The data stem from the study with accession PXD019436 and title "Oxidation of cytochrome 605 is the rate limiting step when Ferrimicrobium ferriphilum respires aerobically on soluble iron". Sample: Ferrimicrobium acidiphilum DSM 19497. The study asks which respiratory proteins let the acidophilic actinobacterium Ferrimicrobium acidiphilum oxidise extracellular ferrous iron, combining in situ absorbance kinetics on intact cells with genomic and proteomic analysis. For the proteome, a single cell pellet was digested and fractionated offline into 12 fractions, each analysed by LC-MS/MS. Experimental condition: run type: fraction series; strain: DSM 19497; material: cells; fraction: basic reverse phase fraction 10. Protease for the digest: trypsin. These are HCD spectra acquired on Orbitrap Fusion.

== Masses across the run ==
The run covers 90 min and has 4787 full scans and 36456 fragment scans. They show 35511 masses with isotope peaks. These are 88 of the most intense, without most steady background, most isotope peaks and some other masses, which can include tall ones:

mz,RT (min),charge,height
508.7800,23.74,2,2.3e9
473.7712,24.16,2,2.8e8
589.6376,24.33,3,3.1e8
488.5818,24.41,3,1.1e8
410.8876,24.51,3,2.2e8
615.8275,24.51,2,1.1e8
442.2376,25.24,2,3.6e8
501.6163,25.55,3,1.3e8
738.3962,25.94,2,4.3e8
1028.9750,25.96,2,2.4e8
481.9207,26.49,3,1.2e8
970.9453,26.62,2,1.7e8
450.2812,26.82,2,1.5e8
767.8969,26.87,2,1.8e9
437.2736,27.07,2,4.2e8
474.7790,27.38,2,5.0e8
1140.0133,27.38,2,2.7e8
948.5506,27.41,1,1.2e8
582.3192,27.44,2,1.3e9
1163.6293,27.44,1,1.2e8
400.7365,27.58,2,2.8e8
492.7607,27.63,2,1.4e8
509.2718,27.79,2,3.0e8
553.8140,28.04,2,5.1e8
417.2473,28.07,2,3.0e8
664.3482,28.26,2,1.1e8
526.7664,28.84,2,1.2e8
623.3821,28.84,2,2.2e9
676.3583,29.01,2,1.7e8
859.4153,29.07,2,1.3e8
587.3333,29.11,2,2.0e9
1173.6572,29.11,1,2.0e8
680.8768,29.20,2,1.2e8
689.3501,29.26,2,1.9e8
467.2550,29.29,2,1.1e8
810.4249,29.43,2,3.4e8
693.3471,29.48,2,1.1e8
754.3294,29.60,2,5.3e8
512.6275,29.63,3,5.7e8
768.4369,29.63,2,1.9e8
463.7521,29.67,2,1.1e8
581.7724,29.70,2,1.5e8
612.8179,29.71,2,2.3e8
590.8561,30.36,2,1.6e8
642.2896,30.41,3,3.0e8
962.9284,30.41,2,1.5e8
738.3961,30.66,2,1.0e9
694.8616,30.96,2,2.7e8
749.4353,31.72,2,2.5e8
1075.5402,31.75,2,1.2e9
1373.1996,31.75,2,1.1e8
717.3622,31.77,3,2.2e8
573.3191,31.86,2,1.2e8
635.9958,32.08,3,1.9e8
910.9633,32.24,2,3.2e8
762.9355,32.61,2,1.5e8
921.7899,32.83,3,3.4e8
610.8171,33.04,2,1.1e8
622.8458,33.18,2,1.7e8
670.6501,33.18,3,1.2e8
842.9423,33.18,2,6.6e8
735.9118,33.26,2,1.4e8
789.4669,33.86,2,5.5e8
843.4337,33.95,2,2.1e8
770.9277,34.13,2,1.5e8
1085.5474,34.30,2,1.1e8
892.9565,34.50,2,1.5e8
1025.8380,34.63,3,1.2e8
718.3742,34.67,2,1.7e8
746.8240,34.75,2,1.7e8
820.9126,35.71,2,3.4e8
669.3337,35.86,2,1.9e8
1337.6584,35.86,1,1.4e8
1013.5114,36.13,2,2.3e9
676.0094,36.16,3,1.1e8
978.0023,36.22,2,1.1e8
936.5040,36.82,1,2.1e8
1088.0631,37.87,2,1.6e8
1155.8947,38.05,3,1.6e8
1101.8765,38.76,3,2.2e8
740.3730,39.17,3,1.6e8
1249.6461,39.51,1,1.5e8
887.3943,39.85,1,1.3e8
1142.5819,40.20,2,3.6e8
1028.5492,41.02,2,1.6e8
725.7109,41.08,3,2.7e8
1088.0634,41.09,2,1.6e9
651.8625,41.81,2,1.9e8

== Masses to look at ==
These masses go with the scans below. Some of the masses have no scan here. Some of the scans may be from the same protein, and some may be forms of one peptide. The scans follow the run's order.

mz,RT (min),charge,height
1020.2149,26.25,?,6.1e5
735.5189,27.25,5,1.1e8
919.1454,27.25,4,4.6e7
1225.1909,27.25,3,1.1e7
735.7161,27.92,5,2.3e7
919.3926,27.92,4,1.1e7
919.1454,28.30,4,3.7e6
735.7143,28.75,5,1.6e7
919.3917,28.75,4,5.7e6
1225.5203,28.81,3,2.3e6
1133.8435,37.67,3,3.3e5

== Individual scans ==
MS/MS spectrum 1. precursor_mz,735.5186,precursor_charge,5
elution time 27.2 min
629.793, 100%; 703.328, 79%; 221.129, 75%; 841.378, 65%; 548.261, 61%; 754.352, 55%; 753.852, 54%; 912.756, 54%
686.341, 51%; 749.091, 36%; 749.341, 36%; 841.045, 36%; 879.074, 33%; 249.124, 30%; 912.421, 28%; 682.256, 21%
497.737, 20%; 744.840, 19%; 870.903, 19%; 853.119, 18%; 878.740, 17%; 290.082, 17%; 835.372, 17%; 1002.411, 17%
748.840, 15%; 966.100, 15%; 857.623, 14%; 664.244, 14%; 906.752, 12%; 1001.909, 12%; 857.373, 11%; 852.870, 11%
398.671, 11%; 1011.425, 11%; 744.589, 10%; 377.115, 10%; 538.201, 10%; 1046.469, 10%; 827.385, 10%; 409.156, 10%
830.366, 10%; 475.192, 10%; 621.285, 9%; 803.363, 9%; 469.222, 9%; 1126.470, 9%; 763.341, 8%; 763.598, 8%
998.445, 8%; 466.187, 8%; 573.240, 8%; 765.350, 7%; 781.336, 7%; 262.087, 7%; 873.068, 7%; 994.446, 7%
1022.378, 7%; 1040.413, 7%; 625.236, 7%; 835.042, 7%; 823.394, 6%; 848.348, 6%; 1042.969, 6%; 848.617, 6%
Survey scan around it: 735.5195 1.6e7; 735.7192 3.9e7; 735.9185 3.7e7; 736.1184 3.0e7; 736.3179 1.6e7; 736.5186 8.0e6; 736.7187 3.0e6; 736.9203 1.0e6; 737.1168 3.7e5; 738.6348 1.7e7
Potential peptides:
1) TFC(cam)Q(deam)SGPC(cam)TINNAHNTESFTFYTGNHPHNYR - confident, 98%
Protein: Uncharacterized protein (FEAC_24950, A0A0D8FU75)
Ion assignments:
  221.129 a2
  249.124 b2
  262.087 internal-C(cam)T
  290.082 internal-C(cam)Q(deam)
  377.115 internal-C(cam)Q(deam)S
  409.156 b3
  469.222 y7++
  497.737 y8++
  538.201 b4
  548.261 y9++
  621.285 y10-NH3++
  625.236 b5
  629.793 y10++
  664.244 b6-H2O
  682.256 b6
  686.341 y5
  703.328 y11++
  744.840 y12-H2O++
  753.852 y12++
  754.352 y12++ iso1
  823.394 y6
  827.385 y13++
  841.045 y21+++
  841.378 y21+++ iso1
  870.903 y14++
  878.740 y22+++
  879.074 y22+++ iso1
  912.421 y23+++
  912.756 y23+++ iso1
  1001.909 b18-H2O++
  1002.411 b18-NH3++
  1022.378 b9-H2O
  1042.969 y17++
  1126.470 b20-NH3++

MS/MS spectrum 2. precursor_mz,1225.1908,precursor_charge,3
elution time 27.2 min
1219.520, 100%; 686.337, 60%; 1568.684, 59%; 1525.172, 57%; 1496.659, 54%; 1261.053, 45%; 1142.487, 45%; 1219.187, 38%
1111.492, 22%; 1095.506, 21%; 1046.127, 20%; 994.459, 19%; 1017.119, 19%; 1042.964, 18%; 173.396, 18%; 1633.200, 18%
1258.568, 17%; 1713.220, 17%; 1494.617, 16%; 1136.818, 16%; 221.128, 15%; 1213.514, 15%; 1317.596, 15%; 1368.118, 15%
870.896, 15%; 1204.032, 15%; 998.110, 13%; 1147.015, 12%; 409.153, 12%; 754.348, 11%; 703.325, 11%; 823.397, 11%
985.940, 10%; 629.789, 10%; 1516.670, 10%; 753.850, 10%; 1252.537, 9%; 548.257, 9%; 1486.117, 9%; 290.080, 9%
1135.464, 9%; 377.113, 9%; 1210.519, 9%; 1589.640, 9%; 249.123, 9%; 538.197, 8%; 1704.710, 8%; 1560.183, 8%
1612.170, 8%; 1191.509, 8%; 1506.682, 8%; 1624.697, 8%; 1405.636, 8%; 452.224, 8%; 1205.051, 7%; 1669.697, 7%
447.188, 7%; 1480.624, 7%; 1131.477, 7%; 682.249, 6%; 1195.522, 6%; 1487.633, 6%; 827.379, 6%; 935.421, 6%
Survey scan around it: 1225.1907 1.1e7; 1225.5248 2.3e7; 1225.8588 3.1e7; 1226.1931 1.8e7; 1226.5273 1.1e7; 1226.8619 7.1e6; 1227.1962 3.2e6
The same neutral mass as scan 1, in a different charge state and at about the same time. Shared peaks include that scan's y6, y9++, y10++, y11++, y12++, y13++, y14++ and y17++.
Potential peptides:
1) TFC(cam)Q(deam)SGPC(cam)TINNAHNTESFTFYTGNHPHNYR - confident, 99%
Protein: Uncharacterized protein (FEAC_24950, A0A0D8FU75)
Ion assignments:
  221.128 a2
  249.123 b2
  290.080 internal-C(cam)Q(deam)
  377.113 internal-C(cam)Q(deam)S
  409.153 b3
  452.224 y3
  538.197 b4
  548.257 y9++
  629.789 y10++
  682.249 b6
  686.337 y5
  703.325 y11++
  753.850 y12++
  754.348 y12++ iso1
  823.397 y6
  827.379 y13++
  870.896 y14++
  935.421 y15++
  985.940 y16++
  994.459 y8
  1042.964 y17++
  1095.506 y9
  1111.492 y18++
  1135.464 b10-H2O
  1142.487 y29+++
  1147.015 y19++
  1191.509 y30+++
  1195.522 y20-NH3++
  1204.032 y20++
  1219.187 prec-H2O+++
  1219.520 prec-NH3+++
  1252.537 y21-NH3++
  1258.568 y10
  1261.053 y21++
  1317.596 y22++
  1368.118 y23++
  1405.636 y11
  1486.117 b26-NH3++
  1494.617 b26++
  1496.659 y25++
  1506.682 y12
  1516.670 y26-NH3++
  1525.172 y26++
  1560.183 y27-NH3++
  1568.684 y27++
  1589.640 b14
  1624.697 y28-NH3++
  1633.200 y28++
  1704.710 y29-NH3++
  1713.220 y29++

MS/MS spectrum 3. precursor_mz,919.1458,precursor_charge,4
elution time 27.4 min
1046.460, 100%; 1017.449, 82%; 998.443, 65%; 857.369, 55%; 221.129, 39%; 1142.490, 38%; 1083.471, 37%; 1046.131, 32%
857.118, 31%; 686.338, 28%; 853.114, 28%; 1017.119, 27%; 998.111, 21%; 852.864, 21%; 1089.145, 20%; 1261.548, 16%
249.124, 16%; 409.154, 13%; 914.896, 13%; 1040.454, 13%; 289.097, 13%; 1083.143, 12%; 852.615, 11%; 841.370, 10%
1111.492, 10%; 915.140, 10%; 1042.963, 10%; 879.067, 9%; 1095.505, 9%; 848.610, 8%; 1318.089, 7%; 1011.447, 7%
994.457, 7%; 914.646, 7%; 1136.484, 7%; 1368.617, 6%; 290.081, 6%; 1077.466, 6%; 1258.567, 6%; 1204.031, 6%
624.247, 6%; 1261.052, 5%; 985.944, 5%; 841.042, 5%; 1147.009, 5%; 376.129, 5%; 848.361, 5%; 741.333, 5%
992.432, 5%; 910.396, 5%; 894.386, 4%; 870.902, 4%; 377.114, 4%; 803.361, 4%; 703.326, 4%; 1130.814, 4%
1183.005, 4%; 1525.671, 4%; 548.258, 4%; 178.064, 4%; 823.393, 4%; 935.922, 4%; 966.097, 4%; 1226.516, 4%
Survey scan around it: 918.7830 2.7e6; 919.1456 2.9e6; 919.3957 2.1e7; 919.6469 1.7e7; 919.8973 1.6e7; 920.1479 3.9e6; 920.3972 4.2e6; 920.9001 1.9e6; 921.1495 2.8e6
The same neutral mass as scan 1, at another charge and at about the same time. A modification may sit on another residue here, which would move the fragments between the two sites. Recurring here: that scan's b2, b3, y5, y6, y9++, y11++, y14++ and y17++.
Potential peptides:
1) TFC(cam)QSGPC(cam)TIN(deam)NAHNTESFTFYTGNHPHNYR - fairly confident, 85%
2) TFC(cam)QSGPC(cam)TINN(deam)AHNTESFTFYTGNHPHNYR - doubtful, 10%
Positional isomers that this scan does not fully resolve.
Protein: Uncharacterized protein (FEAC_24950, A0A0D8FU75)
Ion assignments for the leading candidate:
  221.129 a2
  249.124 b2
  289.097 internal-C(cam)Q
  376.129 internal-C(cam)QS
  409.154 b3
  548.258 y9++
  624.247 b5
  686.338 y5
  703.326 y11++
  741.333 y18+++
  823.393 y6
  841.370 y21+++
  857.118 y29++++
  857.369 y29++++ iso1
  870.902 y14++
  879.067 y22+++
  914.646 prec-H2O++++
  914.896 prec-NH3++++
  915.140 prec-NH3++++ iso1
  966.097 y24+++
  985.944 y16++
  994.457 y8
  998.443 y25+++
  1017.449 y26+++
  1042.963 y17++
  1046.460 y27+++
  1089.145 y28+++
  1095.505 y9
  1111.492 y18++
  1142.490 y29+++
  1147.009 y19++
  1204.031 y20++
  1258.567 y10
  1261.548 y21++
  1318.089 y22++
  1368.617 y23++
  1525.671 y26++

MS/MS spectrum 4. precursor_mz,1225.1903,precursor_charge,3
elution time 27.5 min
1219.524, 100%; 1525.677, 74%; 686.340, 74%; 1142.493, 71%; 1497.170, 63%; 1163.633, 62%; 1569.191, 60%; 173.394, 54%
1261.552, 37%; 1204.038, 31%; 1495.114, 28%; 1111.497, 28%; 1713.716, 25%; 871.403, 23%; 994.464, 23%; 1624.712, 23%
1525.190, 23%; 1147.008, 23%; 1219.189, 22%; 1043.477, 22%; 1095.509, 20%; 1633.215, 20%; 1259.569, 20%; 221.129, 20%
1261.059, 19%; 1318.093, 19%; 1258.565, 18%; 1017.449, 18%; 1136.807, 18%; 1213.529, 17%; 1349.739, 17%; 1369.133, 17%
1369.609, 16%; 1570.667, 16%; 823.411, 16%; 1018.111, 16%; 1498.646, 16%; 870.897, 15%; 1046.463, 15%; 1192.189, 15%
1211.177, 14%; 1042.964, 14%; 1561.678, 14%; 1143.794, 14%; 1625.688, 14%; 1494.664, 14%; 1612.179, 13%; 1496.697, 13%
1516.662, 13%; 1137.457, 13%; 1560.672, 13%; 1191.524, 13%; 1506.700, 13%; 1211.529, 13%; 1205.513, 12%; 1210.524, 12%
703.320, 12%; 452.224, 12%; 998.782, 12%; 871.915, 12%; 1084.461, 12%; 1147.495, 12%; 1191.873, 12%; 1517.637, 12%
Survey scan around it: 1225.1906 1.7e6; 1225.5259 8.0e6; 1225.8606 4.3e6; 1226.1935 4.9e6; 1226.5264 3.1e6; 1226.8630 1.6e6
Same precursor as scan 2 and at about the same time. A modification may sit on another residue here, which would move the fragments between the two sites. Shared peaks include that scan's y12, y14++, y17++, y18++, y19++, y20++, y28++ and y29+++.
Potential peptides:
1) TFC(cam)QSGPC(cam)TIN(deam)NAHNTESFTFYTGNHPHNYR - fairly confident, 90%
2) TFC(cam)QSGPC(cam)TINN(deam)AHNTESFTFYTGNHPHNYR - doubtful, 5%
Positional isomers that this scan does not fully resolve.
Protein: Uncharacterized protein (FEAC_24950, A0A0D8FU75)
Ion assignments for the leading candidate:
  221.129 a2
  452.224 y3
  686.340 y5
  703.320 y11++
  823.411 y6
  870.897 y14++
  871.403 y14++ iso1
  994.464 y8
  1042.964 y17++
  1084.461 b19++
  1095.509 y9
  1111.497 y18++
  1142.493 y29+++
  1147.008 y19++
  1204.038 y20++
  1219.189 prec-H2O+++
  1219.524 prec-NH3+++
  1258.565 y10
  1259.569 y10 iso1
  1261.552 y21++
  1318.093 y22++
  1497.170 y25++
  1506.700 y12
  1516.662 y26-H2O++
  1525.677 y26++
  1560.672 y27-NH3++
  1569.191 y27++
  1624.712 y28-NH3++
  1633.215 y28++

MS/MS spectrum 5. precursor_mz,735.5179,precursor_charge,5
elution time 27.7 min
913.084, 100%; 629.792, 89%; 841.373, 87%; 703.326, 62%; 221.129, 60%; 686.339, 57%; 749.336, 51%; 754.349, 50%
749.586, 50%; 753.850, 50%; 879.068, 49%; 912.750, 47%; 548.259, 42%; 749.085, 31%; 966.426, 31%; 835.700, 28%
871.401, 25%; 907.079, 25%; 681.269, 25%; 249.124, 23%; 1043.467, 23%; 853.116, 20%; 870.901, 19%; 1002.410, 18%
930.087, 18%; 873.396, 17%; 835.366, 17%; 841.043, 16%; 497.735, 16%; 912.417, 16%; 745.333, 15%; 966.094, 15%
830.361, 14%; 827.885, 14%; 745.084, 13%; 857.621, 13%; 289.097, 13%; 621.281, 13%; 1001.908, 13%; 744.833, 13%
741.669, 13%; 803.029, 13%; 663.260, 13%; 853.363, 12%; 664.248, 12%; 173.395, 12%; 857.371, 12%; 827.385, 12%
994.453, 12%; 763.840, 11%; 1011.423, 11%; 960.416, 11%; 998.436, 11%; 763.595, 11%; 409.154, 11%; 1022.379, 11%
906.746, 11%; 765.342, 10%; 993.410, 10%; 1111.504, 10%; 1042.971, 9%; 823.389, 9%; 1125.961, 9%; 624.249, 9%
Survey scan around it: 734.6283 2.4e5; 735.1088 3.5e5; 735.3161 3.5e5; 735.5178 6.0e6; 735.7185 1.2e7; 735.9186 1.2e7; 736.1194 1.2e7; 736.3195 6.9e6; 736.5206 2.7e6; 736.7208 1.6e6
Potential peptides:
1) TFC(cam)QSGPC(cam)TIN(deam)NAHNTESFTFYTGNHPHNYR - tentative, 40%
2) TFC(cam)QSGPC(cam)TINN(deam)AHNTESFTFYTGNHPHNYR - doubtful, 35%
3) TFC(cam)QSGPC(cam)TINNAHN(deam)TESFTFYTGNHPHNYR - doubtful, 15%
Positional isomers that this scan does not fully resolve.
Protein: Uncharacterized protein (FEAC_24950, A0A0D8FU75)
Ion assignments for the leading candidate:
  221.129 a2
  249.124 b2
  289.097 internal-C(cam)Q
  409.154 b3
  497.735 y8++
  548.259 y9++
  621.281 y10-NH3++
  624.249 b5
  629.792 y10++
  663.260 b6-H2O
  664.248 b6-NH3
  681.269 b6
  686.339 y5
  703.326 y11++
  745.333 y12-NH3++
  753.850 y12++
  754.349 y12++ iso1
  803.029 y20+++
  823.389 y6
  827.385 y13++
  827.885 y13++ iso1
  841.373 y21+++
  870.901 y14++
  871.401 y14++ iso1
  879.068 y22+++
  912.750 y23+++
  913.084 y23+++ iso1
  966.094 y24+++
  966.426 y24+++ iso1
  994.453 y8
  998.436 y25+++
  1001.908 b18-H2O++
  1002.410 b18-NH3++
  1022.379 b9-NH3
  1042.971 y17++
  1111.504 y18++
  1125.961 b20-H2O++

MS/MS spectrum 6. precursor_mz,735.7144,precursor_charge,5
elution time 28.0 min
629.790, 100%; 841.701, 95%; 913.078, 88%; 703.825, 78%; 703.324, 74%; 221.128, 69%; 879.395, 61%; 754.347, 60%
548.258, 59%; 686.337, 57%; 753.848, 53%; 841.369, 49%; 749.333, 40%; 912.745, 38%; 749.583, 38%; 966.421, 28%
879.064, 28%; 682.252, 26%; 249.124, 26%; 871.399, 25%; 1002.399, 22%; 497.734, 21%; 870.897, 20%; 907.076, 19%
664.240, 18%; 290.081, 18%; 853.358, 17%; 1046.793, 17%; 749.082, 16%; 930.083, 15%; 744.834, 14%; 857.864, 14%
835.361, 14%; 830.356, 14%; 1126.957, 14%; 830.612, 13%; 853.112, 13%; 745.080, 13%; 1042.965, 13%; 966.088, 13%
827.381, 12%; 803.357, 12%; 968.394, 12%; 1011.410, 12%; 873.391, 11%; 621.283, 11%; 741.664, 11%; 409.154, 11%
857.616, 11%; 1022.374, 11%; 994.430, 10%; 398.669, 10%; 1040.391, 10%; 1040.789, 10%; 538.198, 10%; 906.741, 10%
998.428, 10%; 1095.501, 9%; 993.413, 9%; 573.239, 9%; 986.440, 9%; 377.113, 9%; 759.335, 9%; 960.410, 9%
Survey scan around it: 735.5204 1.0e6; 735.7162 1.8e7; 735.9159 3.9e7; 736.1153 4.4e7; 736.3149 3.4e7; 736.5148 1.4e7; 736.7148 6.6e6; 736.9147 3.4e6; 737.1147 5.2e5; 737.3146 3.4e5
Potential peptides:
1) TFC(cam)Q(deam)SGPC(cam)TIN(deam)NAHNTESFTFYTGNHPHNYR - tentative, 45%
2) TFC(cam)Q(deam)SGPC(cam)TINN(deam)AHNTESFTFYTGNHPHNYR - tentative, 45%
Positional isomers that this scan does not fully resolve.
Protein: Uncharacterized protein (FEAC_24950, A0A0D8FU75)
Ion assignments for the leading candidate:
  221.128 a2
  249.124 b2
  290.081 internal-C(cam)Q(deam)
  377.113 internal-C(cam)Q(deam)S
  409.154 b3
  497.734 y8++
  538.198 b4
  548.258 y9++
  629.790 y10++
  664.240 b6-H2O
  682.252 b6
  686.337 y5
  703.324 y11++
  703.825 y11++ iso1
  753.848 y12++
  754.347 y12++ iso1
  827.381 y13++
  841.369 y21+++
  841.701 y21+++ iso1
  870.897 y14++
  871.399 y14++ iso1
  879.064 y22+++
  879.395 y22+++ iso1
  912.745 y23+++
  913.078 y23+++ iso1
  966.088 y24+++
  966.421 y24+++ iso1
  1002.399 b18-H2O++
  1011.410 b18++
  1022.374 b9-H2O
  1040.391 b9
  1042.965 y17++
  1095.501 y9
  1126.957 b20-NH3++

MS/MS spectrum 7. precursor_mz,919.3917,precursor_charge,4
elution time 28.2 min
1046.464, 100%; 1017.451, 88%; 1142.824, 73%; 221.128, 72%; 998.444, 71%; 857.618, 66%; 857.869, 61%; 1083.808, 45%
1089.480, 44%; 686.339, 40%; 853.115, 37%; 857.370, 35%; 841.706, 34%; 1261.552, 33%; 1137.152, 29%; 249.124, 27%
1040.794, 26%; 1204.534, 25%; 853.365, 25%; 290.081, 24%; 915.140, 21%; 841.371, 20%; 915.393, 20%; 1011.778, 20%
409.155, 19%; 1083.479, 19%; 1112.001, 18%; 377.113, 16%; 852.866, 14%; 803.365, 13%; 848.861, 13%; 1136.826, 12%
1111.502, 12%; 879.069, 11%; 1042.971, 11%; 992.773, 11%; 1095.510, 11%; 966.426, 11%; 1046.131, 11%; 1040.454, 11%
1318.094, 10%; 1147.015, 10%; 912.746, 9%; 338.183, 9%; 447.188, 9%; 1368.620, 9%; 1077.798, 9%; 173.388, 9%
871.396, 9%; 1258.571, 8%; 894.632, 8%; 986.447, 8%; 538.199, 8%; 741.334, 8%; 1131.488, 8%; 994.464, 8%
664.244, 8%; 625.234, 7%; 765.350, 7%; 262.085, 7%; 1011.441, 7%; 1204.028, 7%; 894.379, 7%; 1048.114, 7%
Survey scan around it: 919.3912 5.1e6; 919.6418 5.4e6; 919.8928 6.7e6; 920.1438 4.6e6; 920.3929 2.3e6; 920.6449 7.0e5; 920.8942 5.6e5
Compared with scan 1, this peptide measures about 0.98 Da heavier. Shared peaks include that scan's b2, b3, b4, b5, y5 and y17++. Moved by the same mass, divided by the ion's charge: scan 1's y21+++ to 841.371, y22+++ to 879.069, y23+++ to 912.746.
Potential peptides:
1) TFC(cam)Q(deam)SGPC(cam)TINN(deam)AHNTESFTFYTGNHPHNYR - leaning, 75%
2) TFC(cam)Q(deam)SGPC(cam)TIN(deam)NAHNTESFTFYTGNHPHNYR - doubtful, 15%
Positional isomers that this scan does not fully resolve.
Protein: Uncharacterized protein (FEAC_24950, A0A0D8FU75)
Ion assignments for the leading candidate:
  221.128 a2
  249.124 b2
  262.085 internal-C(cam)T
  290.081 internal-C(cam)Q(deam)
  338.183 y2
  377.113 internal-C(cam)Q(deam)S
  409.155 b3
  538.199 b4
  625.234 b5
  664.244 b6-H2O
  686.339 y5
  741.334 y18+++
  803.365 y20+++
  841.371 y21+++
  841.706 y21+++ iso1
  857.370 y29++++
  857.618 y29++++ iso1
  857.869 y29++++ iso2
  879.069 y22+++
  912.746 y23+++
  915.140 prec-NH3++++
  915.393 prec-NH3++++ iso1
  994.464 y8
  998.444 y25+++
  1017.451 y26+++
  1042.971 y17++
  1046.464 y27+++
  1089.480 y28+++
  1095.510 y9
  1111.502 y18++
  1112.001 y18++ iso1
  1142.824 y29+++
  1147.015 y19++
  1204.534 y20++
  1258.571 y10
  1261.552 y21++
  1318.094 y22++
  1368.620 y23++

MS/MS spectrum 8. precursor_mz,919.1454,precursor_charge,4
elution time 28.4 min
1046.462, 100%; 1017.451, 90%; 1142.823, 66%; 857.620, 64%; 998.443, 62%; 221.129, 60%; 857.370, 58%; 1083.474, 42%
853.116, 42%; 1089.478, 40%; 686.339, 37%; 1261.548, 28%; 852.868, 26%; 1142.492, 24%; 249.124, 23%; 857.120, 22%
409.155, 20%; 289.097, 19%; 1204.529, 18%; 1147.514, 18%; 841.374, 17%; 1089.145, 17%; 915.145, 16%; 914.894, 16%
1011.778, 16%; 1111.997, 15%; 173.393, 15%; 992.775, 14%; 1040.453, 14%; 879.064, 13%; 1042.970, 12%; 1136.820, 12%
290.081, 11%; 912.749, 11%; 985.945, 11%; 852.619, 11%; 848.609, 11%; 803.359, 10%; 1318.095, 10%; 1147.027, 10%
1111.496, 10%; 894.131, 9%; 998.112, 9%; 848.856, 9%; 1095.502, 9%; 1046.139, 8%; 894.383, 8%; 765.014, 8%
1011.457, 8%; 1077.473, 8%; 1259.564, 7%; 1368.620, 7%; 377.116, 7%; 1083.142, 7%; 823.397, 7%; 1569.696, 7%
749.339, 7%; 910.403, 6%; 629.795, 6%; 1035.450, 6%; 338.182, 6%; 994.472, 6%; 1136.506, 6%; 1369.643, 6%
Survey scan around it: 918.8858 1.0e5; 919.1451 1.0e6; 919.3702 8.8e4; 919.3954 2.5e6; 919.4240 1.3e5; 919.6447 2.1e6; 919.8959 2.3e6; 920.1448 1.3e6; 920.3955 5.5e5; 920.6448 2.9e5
Same precursor as scan 3. A modification may sit on another residue here, which would move the fragments between the two sites. Shared peaks include that scan's y22+++, y23++, y25+++, y26+++, y27+++, y28+++, y29+++ and y29++++.
Potential peptides:
1) TFC(cam)QSGPC(cam)TINN(deam)AHNTESFTFYTGNHPHNYR - leaning, 65%
2) TFC(cam)QSGPC(cam)TINNAHN(deam)TESFTFYTGNHPHNYR - doubtful, 20%
3) TFC(cam)QSGPC(cam)TIN(deam)NAHNTESFTFYTGNHPHNYR - doubtful, 5%
Positional isomers that this scan does not fully resolve.
Protein: Uncharacterized protein (FEAC_24950, A0A0D8FU75)
Ion assignments for the leading candidate:
  221.129 a2
  249.124 b2
  289.097 internal-C(cam)Q
  338.182 y2
  409.155 b3
  629.795 y10++
  686.339 y5
  765.014 y19+++
  803.359 y20+++
  823.397 y6
  841.374 y21+++
  857.120 y29++++
  857.370 y29++++ iso1
  857.620 y29++++ iso2
  879.064 y22+++
  912.749 y23+++
  914.894 prec-NH3++++
  915.145 prec-NH3++++ iso1
  985.945 y16++
  994.472 y8
  998.443 y25+++
  1017.451 y26+++
  1042.970 y17++
  1046.462 y27+++
  1089.145 y28+++
  1089.478 y28+++ iso1
  1095.502 y9
  1111.496 y18++
  1111.997 y18++ iso1
  1142.492 y29+++
  1142.823 y29+++ iso1
  1147.027 y19++
  1204.529 y20++
  1261.548 y21++
  1318.095 y22++
  1368.620 y23++

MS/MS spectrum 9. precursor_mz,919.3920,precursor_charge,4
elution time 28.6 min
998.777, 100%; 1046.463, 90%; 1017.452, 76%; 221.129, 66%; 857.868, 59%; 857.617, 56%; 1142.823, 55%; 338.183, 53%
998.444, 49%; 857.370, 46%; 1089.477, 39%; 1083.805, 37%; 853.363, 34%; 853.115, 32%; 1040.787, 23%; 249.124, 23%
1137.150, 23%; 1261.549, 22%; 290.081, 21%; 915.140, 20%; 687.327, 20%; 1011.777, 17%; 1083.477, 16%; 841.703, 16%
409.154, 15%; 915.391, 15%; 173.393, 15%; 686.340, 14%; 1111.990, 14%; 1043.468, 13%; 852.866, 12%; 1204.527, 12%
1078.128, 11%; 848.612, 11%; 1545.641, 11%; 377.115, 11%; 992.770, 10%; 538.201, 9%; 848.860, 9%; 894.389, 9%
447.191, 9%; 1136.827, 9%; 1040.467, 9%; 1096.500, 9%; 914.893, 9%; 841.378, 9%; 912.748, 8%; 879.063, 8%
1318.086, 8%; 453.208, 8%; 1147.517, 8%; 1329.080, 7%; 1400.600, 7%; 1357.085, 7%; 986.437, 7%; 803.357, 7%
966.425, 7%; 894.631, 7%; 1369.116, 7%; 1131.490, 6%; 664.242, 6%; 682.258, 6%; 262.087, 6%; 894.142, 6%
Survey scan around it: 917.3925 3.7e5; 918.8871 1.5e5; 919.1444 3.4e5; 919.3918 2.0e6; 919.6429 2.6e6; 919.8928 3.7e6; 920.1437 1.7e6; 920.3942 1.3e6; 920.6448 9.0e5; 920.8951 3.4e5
Compared with scan 1, this peptide measures about 0.98 Da heavier. Shared peaks include that scan's b2, b3, b4 and b6. Moved by the same mass, divided by the ion's charge: scan 1's y5 to 687.327, y17++ to 1043.468, y21+++ to 841.378, y22+++ to 879.063, y23+++ to 912.748.
Potential peptides:
1) TFC(cam)Q(deam)SGPC(cam)TINNAHNTESFTFYTGNHPHN(deam)YR - fairly confident, 90%
2) TFC(cam)Q(deam)SGPC(cam)TINNAHNTESFTFYTGN(deam)HPHNYR - doubtful, 5%
Positional isomers that this scan does not fully resolve.
Protein: Uncharacterized protein (FEAC_24950, A0A0D8FU75)
Ion assignments for the leading candidate:
  221.129 a2
  249.124 b2
  262.087 internal-C(cam)T
  290.081 internal-C(cam)Q(deam)
  338.183 y2
  377.115 internal-C(cam)Q(deam)S
  409.154 b3
  453.208 y3
  538.201 b4
  664.242 b6-H2O
  682.258 b6
  687.327 y5
  803.357 y20+++
  841.378 y21+++
  857.370 y29++++
  857.617 y29++++ iso1
  857.868 y29++++ iso2
  879.063 y22+++
  912.748 y23+++
  914.893 prec-H2O++++
  915.140 prec-NH3++++
  915.391 prec-NH3++++ iso1
  986.437 y16++
  998.444 y25+++
  998.777 y25+++ iso1
  1017.452 y26+++
  1043.468 y17++
  1046.463 y27+++
  1089.477 y28+++
  1096.500 y9
  1111.990 y18++
  1142.823 y29+++
  1147.517 y19++
  1204.527 y20++
  1261.549 y21++
  1318.086 y22++

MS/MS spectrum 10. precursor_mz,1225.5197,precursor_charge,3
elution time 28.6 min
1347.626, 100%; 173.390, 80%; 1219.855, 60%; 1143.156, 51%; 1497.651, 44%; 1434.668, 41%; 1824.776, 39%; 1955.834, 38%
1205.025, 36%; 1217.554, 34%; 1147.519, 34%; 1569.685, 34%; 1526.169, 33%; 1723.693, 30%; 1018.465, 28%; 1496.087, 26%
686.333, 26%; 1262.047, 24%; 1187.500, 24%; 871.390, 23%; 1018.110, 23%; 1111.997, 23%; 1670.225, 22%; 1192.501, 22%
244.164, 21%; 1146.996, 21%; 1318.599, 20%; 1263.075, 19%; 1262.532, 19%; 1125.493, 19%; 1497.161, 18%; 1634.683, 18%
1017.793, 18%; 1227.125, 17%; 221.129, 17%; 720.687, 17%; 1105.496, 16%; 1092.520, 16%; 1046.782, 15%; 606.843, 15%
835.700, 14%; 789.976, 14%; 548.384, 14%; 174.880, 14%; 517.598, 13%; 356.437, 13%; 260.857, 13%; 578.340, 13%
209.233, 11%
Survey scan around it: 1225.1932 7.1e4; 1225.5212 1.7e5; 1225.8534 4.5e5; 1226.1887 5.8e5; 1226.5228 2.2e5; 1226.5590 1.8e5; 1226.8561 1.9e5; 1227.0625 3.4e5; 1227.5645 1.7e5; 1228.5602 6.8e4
Relative to scan 3, this peptide measures about 0.98 Da heavier. Shared peaks include that scan's y5. Moved by the same mass, divided by the ion's charge: that scan's y14++ to 871.390, y18++ to 1111.997, y19++ to 1147.519, y21++ to 1262.047, y22++ to 1318.599.
Potential peptides:
1) TFC(cam)QSGPC(cam)TINN(deam)AHNTESFTFYTGN(deam)HPHNYR - leaning, 65%
2) TFC(cam)QSGPC(cam)TINN(deam)AHN(deam)TESFTFYTGNHPHNYR - doubtful, 10%
3) TFC(cam)QSGPC(cam)TIN(deam)NAHNTESFTFYTGN(deam)HPHNYR - doubtful, 5%
Positional isomers that this scan does not fully resolve.
Protein: Uncharacterized protein (FEAC_24950, A0A0D8FU75)
Ion assignments for the leading candidate:
  221.129 a2
  686.333 y5
  871.390 y14++
  1111.997 y18++
  1147.519 y19++
  1205.025 y20++
  1219.855 prec-NH3+++
  1262.047 y21++
  1318.599 y22++
  1497.651 y25++
  1526.169 y26++
  1569.685 y27++

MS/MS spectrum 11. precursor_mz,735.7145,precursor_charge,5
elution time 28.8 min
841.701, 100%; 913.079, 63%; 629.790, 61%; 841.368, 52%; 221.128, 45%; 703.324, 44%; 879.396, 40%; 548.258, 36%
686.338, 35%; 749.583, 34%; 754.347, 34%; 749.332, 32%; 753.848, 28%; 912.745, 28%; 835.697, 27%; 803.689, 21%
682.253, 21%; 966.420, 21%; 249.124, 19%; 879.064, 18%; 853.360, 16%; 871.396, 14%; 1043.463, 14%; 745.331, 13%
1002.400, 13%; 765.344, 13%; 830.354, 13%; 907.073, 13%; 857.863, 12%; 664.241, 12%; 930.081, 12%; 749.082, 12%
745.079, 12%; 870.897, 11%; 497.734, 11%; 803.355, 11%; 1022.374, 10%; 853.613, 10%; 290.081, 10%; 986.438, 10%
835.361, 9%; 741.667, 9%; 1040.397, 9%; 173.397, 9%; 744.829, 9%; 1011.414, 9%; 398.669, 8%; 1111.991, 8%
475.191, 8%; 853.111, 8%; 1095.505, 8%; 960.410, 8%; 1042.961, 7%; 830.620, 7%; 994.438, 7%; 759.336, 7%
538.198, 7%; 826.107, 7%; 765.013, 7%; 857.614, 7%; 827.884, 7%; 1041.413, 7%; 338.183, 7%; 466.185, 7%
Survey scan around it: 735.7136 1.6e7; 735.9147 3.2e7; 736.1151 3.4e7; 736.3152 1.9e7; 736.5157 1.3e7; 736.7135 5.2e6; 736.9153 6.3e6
Same neutral mass as scan 9, in a different charge state and at about the same time. A modification may sit on another residue here, which would move the fragments between the two sites. Recurring here: scan 9's b6, y2, y17++, y18++, y20+++, y21+++, y22+++ and y23+++.
Potential peptides:
1) TFC(cam)Q(deam)SGPC(cam)TINNAHN(deam)TESFTFYTGNHPHNYR - leaning, 75%
2) TFC(cam)Q(deam)SGPC(cam)TIN(deam)NAHNTESFTFYTGNHPHNYR - doubtful, 10%
3) TFC(cam)Q(deam)SGPC(cam)TINN(deam)AHNTESFTFYTGNHPHNYR - doubtful, 10%
Positional isomers that this scan does not fully resolve.
Protein: Uncharacterized protein (FEAC_24950, A0A0D8FU75)
Ion assignments for the leading candidate:
  221.128 a2
  249.124 b2
  290.081 internal-C(cam)Q(deam)
  338.183 y2
  497.734 y8++
  538.198 b4
  548.258 y9++
  629.790 y10++
  664.241 b6-H2O
  682.253 b6
  686.338 y5
  703.324 y11++
  741.667 y18+++
  745.331 y12-NH3++
  753.848 y12++
  754.347 y12++ iso1
  765.344 y19+++
  803.355 y20+++
  803.689 y20+++ iso1
  841.368 y21+++
  841.701 y21+++ iso1
  870.897 y14++
  871.396 y14++ iso1
  879.064 y22+++
  879.396 y22+++ iso1
  912.745 y23+++
  913.079 y23+++ iso1
  1002.400 b18-H2O++
  1022.374 b9-H2O
  1043.463 y17++
  1095.505 y9
  1111.991 y18++

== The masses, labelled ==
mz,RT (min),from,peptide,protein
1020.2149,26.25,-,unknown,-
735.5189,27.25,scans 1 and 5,TFC(cam)Q(deam)SGPC(cam)TINNAHNTESFTFYTGNHPHNYR,Uncharacterized protein (A0A0D8FU75)
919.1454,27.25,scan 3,TFC(cam)QSGPC(cam)TIN(deam)NAHNTESFTFYTGNHPHNYR (site uncertain),Uncharacterized protein (A0A0D8FU75)
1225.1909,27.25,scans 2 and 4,TFC(cam)Q(deam)SGPC(cam)TINNAHNTESFTFYTGNHPHNYR,Uncharacterized protein (A0A0D8FU75)
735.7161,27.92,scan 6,TFC(cam)Q(deam)SGPC(cam)TIN(deam)NAHNTESFTFYTGNHPHNYR (site uncertain),Uncharacterized protein (A0A0D8FU75)
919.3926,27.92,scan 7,TFC(cam)Q(deam)SGPC(cam)TINN(deam)AHNTESFTFYTGNHPHNYR (site uncertain),Uncharacterized protein (A0A0D8FU75)
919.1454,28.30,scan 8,TFC(cam)QSGPC(cam)TINN(deam)AHNTESFTFYTGNHPHNYR (site uncertain),Uncharacterized protein (A0A0D8FU75)
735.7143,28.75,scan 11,TFC(cam)Q(deam)SGPC(cam)TINNAHN(deam)TESFTFYTGNHPHNYR (site uncertain),Uncharacterized protein (A0A0D8FU75)
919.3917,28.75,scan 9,TFC(cam)Q(deam)SGPC(cam)TINNAHNTESFTFYTGNHPHN(deam)YR (site uncertain),Uncharacterized protein (A0A0D8FU75)
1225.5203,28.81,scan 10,TFC(cam)QSGPC(cam)TINN(deam)AHNTESFTFYTGN(deam)HPHNYR (site uncertain),Uncharacterized protein (A0A0D8FU75)
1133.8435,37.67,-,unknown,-